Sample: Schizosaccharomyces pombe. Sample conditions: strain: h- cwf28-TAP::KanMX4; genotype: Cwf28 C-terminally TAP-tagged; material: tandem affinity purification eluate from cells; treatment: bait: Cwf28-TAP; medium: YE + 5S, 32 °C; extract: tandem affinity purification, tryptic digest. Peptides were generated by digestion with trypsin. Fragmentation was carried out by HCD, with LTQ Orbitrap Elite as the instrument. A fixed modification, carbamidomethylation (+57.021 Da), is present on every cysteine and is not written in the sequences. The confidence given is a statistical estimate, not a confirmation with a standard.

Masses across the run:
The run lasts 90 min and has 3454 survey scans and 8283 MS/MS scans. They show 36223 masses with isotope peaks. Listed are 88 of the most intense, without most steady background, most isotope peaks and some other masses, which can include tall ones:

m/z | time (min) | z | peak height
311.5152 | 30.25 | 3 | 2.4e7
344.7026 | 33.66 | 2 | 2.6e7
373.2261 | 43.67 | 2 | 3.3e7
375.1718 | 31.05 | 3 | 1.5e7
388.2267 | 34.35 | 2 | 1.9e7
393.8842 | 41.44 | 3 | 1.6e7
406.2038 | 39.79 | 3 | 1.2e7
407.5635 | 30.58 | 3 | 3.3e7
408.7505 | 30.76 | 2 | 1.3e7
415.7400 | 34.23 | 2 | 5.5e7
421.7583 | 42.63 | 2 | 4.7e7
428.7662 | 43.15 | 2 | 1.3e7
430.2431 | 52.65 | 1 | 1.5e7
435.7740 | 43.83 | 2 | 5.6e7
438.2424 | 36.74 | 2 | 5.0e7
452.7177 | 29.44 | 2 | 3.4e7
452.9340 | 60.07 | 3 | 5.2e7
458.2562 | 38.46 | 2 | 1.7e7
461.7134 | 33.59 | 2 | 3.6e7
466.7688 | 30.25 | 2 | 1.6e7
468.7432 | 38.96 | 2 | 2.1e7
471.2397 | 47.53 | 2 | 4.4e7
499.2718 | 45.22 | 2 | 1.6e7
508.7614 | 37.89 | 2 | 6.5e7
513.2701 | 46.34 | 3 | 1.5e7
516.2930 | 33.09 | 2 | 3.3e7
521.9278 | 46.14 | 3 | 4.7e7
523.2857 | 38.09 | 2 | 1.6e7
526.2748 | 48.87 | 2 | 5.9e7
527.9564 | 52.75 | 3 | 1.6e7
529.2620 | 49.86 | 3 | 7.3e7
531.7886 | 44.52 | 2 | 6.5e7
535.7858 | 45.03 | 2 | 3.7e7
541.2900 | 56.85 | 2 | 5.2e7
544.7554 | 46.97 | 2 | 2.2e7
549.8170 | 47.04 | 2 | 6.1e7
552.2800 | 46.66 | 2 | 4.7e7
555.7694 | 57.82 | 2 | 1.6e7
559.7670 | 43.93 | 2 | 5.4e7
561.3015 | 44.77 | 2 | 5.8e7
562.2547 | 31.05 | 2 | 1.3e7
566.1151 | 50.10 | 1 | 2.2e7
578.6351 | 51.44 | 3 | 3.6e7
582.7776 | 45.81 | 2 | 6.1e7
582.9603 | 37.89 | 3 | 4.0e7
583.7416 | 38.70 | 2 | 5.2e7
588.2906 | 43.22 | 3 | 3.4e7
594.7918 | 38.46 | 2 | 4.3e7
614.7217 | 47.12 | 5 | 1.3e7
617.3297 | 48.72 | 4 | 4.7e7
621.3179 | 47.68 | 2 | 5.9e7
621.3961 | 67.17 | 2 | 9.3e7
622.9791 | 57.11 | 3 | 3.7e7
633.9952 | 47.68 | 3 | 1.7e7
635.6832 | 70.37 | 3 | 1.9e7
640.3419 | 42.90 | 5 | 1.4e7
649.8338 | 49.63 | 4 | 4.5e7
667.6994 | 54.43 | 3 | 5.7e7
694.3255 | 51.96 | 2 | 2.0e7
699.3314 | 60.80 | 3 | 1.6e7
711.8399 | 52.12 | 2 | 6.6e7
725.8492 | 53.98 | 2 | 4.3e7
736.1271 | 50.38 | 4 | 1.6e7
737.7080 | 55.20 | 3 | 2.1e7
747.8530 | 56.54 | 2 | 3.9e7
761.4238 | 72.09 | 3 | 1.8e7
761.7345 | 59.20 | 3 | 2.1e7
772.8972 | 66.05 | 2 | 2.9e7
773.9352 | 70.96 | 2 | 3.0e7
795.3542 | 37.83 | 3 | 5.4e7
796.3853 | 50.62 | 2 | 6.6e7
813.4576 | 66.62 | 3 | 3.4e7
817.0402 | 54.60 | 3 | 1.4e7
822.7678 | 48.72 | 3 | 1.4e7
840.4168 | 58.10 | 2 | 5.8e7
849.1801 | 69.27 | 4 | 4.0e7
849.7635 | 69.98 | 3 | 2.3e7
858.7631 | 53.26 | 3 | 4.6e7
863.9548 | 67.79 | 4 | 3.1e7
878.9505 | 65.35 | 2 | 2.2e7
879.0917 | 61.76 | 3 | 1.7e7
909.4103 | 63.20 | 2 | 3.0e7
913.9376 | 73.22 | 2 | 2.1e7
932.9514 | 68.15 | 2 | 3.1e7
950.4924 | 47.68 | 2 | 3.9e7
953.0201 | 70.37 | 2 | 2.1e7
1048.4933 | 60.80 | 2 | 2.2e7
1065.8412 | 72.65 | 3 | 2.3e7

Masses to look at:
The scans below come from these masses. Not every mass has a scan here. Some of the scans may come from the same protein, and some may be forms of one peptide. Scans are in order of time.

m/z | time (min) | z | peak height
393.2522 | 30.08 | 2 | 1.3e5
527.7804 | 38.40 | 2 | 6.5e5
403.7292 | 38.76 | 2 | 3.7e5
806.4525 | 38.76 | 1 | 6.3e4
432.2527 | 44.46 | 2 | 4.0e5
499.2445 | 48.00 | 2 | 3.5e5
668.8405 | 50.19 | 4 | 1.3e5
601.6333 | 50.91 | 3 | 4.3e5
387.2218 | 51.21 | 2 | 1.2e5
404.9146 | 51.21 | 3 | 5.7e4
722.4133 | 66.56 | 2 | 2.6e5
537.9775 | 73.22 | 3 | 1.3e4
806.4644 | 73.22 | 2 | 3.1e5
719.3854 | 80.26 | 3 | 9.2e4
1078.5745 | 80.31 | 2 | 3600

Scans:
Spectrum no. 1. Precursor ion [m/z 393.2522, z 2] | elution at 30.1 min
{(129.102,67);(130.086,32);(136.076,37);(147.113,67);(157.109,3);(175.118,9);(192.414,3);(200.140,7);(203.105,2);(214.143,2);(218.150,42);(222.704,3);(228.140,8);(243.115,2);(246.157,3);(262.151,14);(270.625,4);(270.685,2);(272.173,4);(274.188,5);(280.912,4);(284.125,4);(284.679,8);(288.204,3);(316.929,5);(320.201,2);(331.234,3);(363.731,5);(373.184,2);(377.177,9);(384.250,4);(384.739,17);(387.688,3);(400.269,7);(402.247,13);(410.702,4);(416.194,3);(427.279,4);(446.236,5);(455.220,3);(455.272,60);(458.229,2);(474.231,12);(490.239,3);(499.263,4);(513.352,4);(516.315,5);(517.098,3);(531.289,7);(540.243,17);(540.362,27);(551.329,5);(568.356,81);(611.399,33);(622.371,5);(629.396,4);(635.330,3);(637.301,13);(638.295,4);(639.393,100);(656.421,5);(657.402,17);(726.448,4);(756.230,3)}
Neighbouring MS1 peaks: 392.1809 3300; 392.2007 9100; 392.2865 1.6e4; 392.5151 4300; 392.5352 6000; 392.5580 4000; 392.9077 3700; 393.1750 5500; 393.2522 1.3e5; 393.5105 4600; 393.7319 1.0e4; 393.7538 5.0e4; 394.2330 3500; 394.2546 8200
First choice: RLGQLAK
P(correct): 0.98
From: Pre-mRNA-splicing factor spp42 (spp42, O14187)
Fragment annotation:
147.11	y1
218.15	y2
331.23	y3
516.32	y5
629.40	y6
455.27	b4
228.14	b4 2+
568.36	b5
284.68	b5 2+
639.39	b6
320.20	b6 2+
129.10	y1-H2O
130.09	y1-NH3
200.14	y2-H2O
551.33	b5-NH3
622.37	b6-NH3
427.28	a4
540.36	a5
611.40	a6
384.25	parent-H2O 2+
384.74	parent-NH3 2+

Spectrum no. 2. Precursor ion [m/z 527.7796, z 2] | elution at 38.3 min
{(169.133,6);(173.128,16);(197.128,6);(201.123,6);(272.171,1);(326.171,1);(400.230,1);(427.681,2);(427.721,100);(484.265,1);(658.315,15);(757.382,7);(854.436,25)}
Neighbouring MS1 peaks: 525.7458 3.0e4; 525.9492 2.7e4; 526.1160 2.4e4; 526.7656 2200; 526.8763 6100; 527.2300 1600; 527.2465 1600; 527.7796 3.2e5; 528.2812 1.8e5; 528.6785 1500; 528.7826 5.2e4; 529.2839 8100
First choice: SLPVEEQPR
P(correct): 0.99
From: Pre-mRNA-splicing factor spp42 (spp42, O14187)
Fragment annotation:
272.17	y2
400.23	y3
658.32	y5
757.38	y6
854.44	y7
427.72	y7 2+
484.27	y8 2+
201.12	b2
173.13	a2
169.13	internal PV-CO
197.13	internal PV
326.17	internal PVE

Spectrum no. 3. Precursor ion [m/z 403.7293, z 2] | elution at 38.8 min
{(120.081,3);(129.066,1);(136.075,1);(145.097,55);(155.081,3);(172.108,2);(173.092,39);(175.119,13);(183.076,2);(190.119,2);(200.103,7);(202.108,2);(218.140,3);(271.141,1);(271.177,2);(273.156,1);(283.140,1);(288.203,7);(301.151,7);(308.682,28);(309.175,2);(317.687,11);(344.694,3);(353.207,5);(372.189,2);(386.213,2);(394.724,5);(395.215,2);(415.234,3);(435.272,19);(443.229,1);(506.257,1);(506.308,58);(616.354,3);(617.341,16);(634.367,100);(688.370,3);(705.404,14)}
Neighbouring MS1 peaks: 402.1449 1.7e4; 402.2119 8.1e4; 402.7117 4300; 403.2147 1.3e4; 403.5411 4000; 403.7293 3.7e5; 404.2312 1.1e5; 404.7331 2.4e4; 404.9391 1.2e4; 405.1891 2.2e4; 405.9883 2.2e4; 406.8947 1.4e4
First choice: TAQAFIR
P(correct): 0.99
From: Pre-mRNA-splicing factor spp42 (spp42, O14187)
Fragment annotation:
175.12	y1
288.20	y2
435.27	y3
506.31	y4
634.37	y5
317.69	y5 2+
705.40	y6
353.21	y6 2+
173.09	b2
301.15	b3
372.19	b4
271.18	y2-NH3
617.34	y5-NH3
309.18	y5-NH3 2+
344.69	y6-NH3 2+
155.08	b2-H2O
283.14	b3-H2O
145.10	a2
273.16	a3
394.72	parent-H2O 2+
395.22	parent-NH3 2+
172.11	internal AQ-CO
200.10	internal AQ
271.14	internal AQA
120.08	imm. F

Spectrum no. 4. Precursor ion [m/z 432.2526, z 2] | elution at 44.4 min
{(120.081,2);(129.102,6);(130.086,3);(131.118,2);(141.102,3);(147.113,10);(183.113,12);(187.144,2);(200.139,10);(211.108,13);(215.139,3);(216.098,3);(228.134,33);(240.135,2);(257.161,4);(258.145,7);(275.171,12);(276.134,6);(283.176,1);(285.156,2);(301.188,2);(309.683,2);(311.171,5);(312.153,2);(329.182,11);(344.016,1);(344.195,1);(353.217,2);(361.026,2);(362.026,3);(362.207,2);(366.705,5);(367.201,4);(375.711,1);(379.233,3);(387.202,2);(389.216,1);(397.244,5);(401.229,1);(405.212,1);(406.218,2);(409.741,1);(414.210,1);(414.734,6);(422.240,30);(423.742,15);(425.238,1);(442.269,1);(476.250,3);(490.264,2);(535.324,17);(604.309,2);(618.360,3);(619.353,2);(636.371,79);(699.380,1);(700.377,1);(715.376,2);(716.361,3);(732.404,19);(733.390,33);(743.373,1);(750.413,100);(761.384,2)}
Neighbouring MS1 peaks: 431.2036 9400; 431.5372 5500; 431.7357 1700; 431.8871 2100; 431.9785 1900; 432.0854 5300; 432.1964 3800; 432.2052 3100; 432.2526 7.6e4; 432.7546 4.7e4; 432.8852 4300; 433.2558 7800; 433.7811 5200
First choice: INTLFQK
P(correct): 0.99
From: Pre-mRNA-splicing factor spp42 (spp42, O14187)
Fragment annotation:
147.11	y1
275.17	y2
422.24	y3
535.32	y4
636.37	y5
750.41	y6
375.71	y6 2+
228.13	b2
329.18	b3
442.27	b4
129.10	y1-H2O
130.09	y1-NH3
257.16	y2-H2O
258.15	y2-NH3
405.21	y3-NH3
618.36	y5-H2O
309.68	y5-H2O 2+
732.40	y6-H2O
733.39	y6-NH3
366.71	y6-H2O 2+
367.20	y6-NH3 2+
211.11	b2-NH3
311.17	b3-H2O
312.15	b3-NH3
425.24	b4-NH3
699.38	b6-H2O
200.14	a2
301.19	a3
423.74	parent-NH3 2+
187.14	internal TL-CO
215.14	internal TL
216.10	internal NT
276.13	internal FQ
344.20	internal TLF-H2O
362.21	internal TLF
389.22	internal LFQ
476.25	internal NTLF
490.26	internal TLFQ
120.08	imm. F

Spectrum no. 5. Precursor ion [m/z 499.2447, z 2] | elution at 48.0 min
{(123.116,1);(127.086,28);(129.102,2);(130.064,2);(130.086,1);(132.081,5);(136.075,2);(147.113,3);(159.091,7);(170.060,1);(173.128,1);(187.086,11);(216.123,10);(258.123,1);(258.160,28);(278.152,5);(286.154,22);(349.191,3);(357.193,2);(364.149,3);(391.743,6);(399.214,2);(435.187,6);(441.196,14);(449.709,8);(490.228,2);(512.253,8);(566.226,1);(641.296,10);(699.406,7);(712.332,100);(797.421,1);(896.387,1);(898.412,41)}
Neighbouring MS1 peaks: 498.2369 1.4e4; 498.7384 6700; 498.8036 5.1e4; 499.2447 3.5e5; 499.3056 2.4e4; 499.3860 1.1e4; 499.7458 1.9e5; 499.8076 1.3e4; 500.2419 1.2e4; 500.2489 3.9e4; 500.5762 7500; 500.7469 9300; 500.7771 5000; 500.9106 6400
First choice: VWAEYAMK
P(correct): 0.99
From: Pre-mRNA-splicing factor spp42 (spp42, O14187)
Fragment annotation:
147.11	y1
278.15	y2
349.19	y3
512.25	y4
641.30	y5
712.33	y6
898.41	y7
449.71	y7 2+
286.15	b2
357.19	b3
129.10	y1-H2O
130.09	y1-NH3
441.20	y7-NH3 2+
258.16	a2
258.12	internal WA
364.15	internal AEY
435.19	internal AEYA
136.08	imm. Y
159.09	imm. W

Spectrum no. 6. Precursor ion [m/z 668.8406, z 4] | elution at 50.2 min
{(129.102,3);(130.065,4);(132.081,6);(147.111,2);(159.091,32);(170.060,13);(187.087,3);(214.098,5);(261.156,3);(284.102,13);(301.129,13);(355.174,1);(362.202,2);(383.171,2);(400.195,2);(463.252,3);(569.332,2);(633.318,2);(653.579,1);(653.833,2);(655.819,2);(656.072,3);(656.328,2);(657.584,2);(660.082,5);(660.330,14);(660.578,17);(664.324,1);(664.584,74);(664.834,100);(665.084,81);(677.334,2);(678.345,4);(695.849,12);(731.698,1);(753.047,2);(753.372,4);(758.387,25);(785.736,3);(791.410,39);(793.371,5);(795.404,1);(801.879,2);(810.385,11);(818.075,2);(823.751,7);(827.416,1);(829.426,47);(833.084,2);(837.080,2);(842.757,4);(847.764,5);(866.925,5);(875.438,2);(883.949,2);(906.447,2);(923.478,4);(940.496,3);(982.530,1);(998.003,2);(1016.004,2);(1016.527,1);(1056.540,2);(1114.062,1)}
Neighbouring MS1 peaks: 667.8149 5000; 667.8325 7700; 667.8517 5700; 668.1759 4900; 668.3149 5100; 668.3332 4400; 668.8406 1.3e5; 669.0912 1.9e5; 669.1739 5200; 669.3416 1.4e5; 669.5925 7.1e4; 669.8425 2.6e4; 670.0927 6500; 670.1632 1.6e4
First choice: WNVSRPSLLNDNRDVLDNTTTNK
P(correct): 0.99
From: Pre-mRNA-splicing factor spp42 (spp42, O14187)
Fragment annotation:
147.11	y1
261.16	y2
362.20	y3
463.25	y4
678.35	y6
793.37	y7
906.45	y8
695.85	y12 2+
753.37	y13 2+
810.39	y14 2+
866.93	y15 2+
923.48	y16 2+
677.33	y18 3+
758.39	y20 3+
791.41	y21 3+
829.43	y22 3+
301.13	b2
400.20	b3
827.42	b7
940.50	b8
883.95	b15 2+
998.00	b17 2+
842.76	b22 3+
129.10	y1-H2O
660.33	y6-H2O
801.88	y14-NH3 2+
284.10	b2-NH3
383.17	b3-NH3
633.32	b11-NH3 2+
875.44	b15-NH3 2+
664.32	parent-H2O 4+
664.58	parent-NH3 4+
159.09	imm. W
664.83	parent-NH3 4+ 13C
665.08	parent-NH3 4+ 13C2

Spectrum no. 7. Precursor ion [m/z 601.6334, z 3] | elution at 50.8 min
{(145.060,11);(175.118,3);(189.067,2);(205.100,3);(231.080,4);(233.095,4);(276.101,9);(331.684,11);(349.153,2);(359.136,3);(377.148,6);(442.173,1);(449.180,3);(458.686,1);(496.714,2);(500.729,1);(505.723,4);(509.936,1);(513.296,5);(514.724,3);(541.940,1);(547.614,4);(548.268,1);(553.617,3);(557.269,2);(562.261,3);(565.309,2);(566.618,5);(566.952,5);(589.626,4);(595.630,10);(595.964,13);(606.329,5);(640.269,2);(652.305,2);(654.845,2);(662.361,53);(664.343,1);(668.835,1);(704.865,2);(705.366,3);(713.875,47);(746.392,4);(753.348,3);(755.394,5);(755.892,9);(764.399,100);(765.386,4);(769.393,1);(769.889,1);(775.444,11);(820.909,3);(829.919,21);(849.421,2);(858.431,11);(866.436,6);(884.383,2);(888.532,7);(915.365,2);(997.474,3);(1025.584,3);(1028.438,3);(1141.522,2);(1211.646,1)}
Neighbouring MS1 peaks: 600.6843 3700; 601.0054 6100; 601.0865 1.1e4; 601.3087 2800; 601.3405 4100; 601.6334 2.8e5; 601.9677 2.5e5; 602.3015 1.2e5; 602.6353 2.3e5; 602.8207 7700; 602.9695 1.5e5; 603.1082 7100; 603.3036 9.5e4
First choice: SGMTTNGEHLIPNLYR
P(correct): 0.99
From: Pre-mRNA-splicing factor spp42 (spp42, O14187)
Fragment annotation:
175.12	y1
565.31	y4
662.36	y5
331.68	y5 2+
775.44	y6
888.53	y7
1025.58	y8
513.30	y8 2+
1211.65	y10
606.33	y10 2+
713.88	y12 2+
764.40	y13 2+
509.94	y13 3+
829.92	y14 2+
553.62	y14 3+
858.43	y15 2+
145.06	b2
276.10	b3
377.15	b4
915.37	b9
1028.44	b10
514.72	b10 2+
1141.52	b11
654.85	y11-NH3 2+
704.87	y12-H2O 2+
705.37	y12-NH3 2+
755.39	y13-H2O 2+
755.89	y13-NH3 2+
820.91	y14-H2O 2+
849.42	y15-H2O 2+
359.14	b4-H2O
449.18	b9-H2O 2+
505.72	b10-H2O 2+
562.26	b11-H2O 2+
349.15	a4
595.63	parent-H2O 3+
595.96	parent-NH3 3+
189.07	internal GM
205.10	internal MT-CO
233.10	internal MT

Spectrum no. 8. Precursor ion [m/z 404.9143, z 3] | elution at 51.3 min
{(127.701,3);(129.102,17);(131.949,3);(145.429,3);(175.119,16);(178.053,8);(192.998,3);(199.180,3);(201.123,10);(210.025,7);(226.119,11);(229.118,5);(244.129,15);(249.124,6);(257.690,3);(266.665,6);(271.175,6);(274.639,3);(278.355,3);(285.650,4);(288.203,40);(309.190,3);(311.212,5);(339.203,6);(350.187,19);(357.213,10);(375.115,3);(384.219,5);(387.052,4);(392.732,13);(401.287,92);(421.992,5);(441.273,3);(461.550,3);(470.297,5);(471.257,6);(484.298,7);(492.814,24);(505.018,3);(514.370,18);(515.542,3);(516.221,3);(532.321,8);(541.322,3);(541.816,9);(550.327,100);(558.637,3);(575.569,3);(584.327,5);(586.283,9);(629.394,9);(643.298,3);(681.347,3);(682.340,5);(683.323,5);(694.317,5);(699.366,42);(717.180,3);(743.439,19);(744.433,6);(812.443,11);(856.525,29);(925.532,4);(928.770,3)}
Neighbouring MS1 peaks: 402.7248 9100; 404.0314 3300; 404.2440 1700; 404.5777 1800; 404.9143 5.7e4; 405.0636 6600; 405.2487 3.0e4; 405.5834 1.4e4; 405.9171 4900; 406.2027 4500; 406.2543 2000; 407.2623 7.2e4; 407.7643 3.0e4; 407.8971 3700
First choice: LDKINDLILR
P(correct): 0.99
From: Pre-mRNA-splicing factor spp42 (spp42, O14187)
Fragment annotation:
175.12	y1
288.20	y2
401.29	y3
514.37	y4
257.69	y4 2+
629.39	y5
743.44	y6
856.53	y7
492.81	y8 2+
550.33	y9 2+
229.12	b2
357.21	b3
470.30	b4
699.37	b6
350.19	b6 2+
812.44	b7
925.53	b8
271.18	y2-NH3
484.30	y8-NH3 2+
541.32	y9-H2O 2+
541.82	y9-NH3 2+
339.20	b3-H2O
682.34	b6-NH3
201.12	a2
244.13	internal DK
471.26	internal DKIN

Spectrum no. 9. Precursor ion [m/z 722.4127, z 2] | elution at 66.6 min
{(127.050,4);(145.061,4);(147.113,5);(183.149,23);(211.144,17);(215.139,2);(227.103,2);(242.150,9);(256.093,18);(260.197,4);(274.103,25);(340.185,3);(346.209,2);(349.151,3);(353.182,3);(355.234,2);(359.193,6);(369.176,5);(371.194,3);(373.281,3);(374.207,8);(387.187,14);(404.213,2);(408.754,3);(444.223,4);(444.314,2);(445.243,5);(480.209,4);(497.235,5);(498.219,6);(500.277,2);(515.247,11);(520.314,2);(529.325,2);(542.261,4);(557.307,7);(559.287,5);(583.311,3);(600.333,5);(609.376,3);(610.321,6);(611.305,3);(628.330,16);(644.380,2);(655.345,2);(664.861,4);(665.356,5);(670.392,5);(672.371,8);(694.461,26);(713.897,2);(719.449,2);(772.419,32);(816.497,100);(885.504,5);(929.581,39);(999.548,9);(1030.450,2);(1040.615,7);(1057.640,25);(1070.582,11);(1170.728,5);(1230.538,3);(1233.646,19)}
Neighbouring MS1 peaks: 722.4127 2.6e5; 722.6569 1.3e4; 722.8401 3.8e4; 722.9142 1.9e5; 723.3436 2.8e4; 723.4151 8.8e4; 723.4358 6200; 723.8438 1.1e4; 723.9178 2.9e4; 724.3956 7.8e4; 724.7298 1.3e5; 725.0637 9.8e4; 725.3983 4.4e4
First choice: GSELQLPFQAIIK
P(correct): 0.99
From: Pre-mRNA-splicing factor spp42 (spp42, O14187)
Fragment annotation:
147.11	y1
260.20	y2
373.28	y3
444.31	y4
719.45	y6
816.50	y7
408.75	y7 2+
929.58	y8
1057.64	y9
529.33	y9 2+
1170.73	y10
145.06	b2
274.10	b3
387.19	b4
515.25	b5
628.33	b6
1040.62	y9-NH3
127.05	b2-H2O
256.09	b3-H2O
369.18	b4-H2O
497.24	b5-H2O
498.22	b5-NH3
610.32	b6-H2O
611.31	b6-NH3
359.19	a4
600.33	a6
713.90	parent-NH3 2+
183.15	internal LP-CO
211.14	internal LP
242.15	internal LQ
353.18	internal ELQ-H2O
355.23	internal LQL
371.19	internal ELQ
444.22	internal PFQA
557.31	internal PFQAI
670.39	internal PFQAII

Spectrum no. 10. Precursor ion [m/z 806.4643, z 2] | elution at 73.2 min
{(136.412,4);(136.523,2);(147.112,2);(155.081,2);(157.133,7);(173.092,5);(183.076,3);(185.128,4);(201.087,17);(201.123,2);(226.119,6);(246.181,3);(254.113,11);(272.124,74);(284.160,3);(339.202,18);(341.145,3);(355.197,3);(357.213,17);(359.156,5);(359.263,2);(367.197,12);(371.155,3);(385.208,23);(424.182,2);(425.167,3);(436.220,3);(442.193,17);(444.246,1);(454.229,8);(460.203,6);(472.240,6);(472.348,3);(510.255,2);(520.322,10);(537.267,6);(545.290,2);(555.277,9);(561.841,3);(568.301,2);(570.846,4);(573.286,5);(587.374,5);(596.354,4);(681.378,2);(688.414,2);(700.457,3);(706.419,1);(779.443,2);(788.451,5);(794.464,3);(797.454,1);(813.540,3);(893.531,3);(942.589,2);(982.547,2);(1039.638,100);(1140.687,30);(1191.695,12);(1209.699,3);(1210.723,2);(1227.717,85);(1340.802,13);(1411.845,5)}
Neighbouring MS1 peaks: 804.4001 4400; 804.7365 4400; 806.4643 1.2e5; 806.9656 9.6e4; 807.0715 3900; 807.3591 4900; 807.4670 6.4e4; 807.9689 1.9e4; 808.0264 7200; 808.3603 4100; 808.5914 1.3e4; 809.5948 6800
First choice: EAAISTPELLDLLVK
P(correct): 0.99
From: Pre-mRNA-splicing factor spp42 (spp42, O14187)
Fragment annotation:
147.11	y1
246.18	y2
359.26	y3
472.35	y4
587.37	y5
700.46	y6
813.54	y7
942.59	y8
1039.64	y9
520.32	y9 2+
1140.69	y10
570.85	y10 2+
1227.72	y11
1340.80	y12
1411.85	y13
706.42	y13 2+
201.09	b2
272.12	b3
385.21	b4
472.24	b5
573.29	b6
561.84	y10-H2O 2+
1209.70	y11-H2O
183.08	b2-H2O
254.11	b3-H2O
367.20	b4-H2O
454.23	b5-H2O
555.28	b6-H2O
173.09	a2
357.21	a4
444.25	a5
545.29	a6
797.45	parent-H2O 2+
157.13	internal AI-CO
185.13	internal AI
201.12	internal IS
681.38	internal PELLDL

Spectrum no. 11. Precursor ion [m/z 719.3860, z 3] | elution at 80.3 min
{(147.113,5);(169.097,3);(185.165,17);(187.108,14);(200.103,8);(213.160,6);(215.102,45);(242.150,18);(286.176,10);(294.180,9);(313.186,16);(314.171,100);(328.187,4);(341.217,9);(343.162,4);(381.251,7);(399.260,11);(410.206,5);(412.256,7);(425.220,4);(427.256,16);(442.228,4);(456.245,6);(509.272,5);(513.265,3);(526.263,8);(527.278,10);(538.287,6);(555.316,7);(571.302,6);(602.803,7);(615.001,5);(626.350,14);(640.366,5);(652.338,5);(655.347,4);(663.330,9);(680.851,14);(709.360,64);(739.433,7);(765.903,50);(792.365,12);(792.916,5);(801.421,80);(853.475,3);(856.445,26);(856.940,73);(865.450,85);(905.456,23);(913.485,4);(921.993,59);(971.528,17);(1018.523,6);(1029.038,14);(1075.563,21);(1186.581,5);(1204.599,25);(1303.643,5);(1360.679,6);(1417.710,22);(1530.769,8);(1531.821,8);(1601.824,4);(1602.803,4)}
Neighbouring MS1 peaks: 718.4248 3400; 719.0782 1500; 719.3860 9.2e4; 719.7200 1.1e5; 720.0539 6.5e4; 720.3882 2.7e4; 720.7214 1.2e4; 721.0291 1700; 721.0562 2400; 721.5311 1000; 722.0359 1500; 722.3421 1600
First choice: VDVIQALGGVEGILEHTMFK
P(correct): 0.99
From: Pre-mRNA-splicing factor spp42 (spp42, O14187)
Fragment annotation:
147.11	y1
294.18	y2
425.22	y3
526.26	y4
663.33	y5
792.37	y6
905.46	y7
1018.52	y8
1075.56	y9
538.29	y9 2+
1204.60	y10
602.80	y10 2+
652.34	y11 2+
1360.68	y12
680.85	y12 2+
1417.71	y13
709.36	y13 2+
765.90	y14 2+
1601.82	y15
801.42	y15 2+
865.45	y16 2+
921.99	y17 2+
615.00	y17 3+
971.53	y18 2+
1029.04	y19 2+
215.10	b2
314.17	b3
427.26	b4
555.32	b5
626.35	b6
739.43	b7
853.48	b9
1186.58	y10-H2O
792.92	y15-NH3 2+
856.45	y16-H2O 2+
856.94	y16-NH3 2+
913.49	y17-NH3 2+
187.11	a2
286.18	a3
399.26	a4
185.17	internal VI-CO
200.10	internal QA
213.16	internal VI
242.15	internal IQ
313.19	internal IQA
328.19	internal DVI
341.22	internal VIQ
343.16	internal GGVE
412.26	internal VIQA
456.25	internal DVIQ

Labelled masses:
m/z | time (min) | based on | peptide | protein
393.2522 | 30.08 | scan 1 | RLGQLAK | spp42
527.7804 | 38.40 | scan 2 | SLPVEEQPR | spp42
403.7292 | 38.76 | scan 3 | TAQAFIR | spp42
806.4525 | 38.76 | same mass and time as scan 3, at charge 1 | TAQAFIR | spp42
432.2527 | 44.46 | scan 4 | INTLFQK | spp42
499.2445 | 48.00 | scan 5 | VWAEYAMK | spp42
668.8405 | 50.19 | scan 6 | WNVSRPSLLNDNRDVLDNTTTNK | spp42
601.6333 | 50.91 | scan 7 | SGMTTNGEHLIPNLYR | spp42
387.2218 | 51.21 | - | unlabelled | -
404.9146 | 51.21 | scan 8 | LDKINDLILR | spp42
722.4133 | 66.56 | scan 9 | GSELQLPFQAIIK | spp42
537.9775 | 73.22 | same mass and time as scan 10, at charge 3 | EAAISTPELLDLLVK | spp42
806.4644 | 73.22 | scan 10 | EAAISTPELLDLLVK | spp42
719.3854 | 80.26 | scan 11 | VDVIQALGGVEGILEHTMFK | spp42
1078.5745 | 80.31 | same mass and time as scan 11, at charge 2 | VDVIQALGGVEGILEHTMFK | spp42

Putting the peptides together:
- Scans 1, 2, 3, 4, 5, 6, 7, 8, 9, 10 and 11: 11 peptides of Pre-mRNA-splicing factor spp42 (spp42, O14187). These scans cover residues 1249-1255, 1300-1314, 1379-1394, 1409-1416, 1443-1449, 1496-1515, 1661-1683, 1856-1862, 1875-1883 and 1910-1932 of its 2363 residues.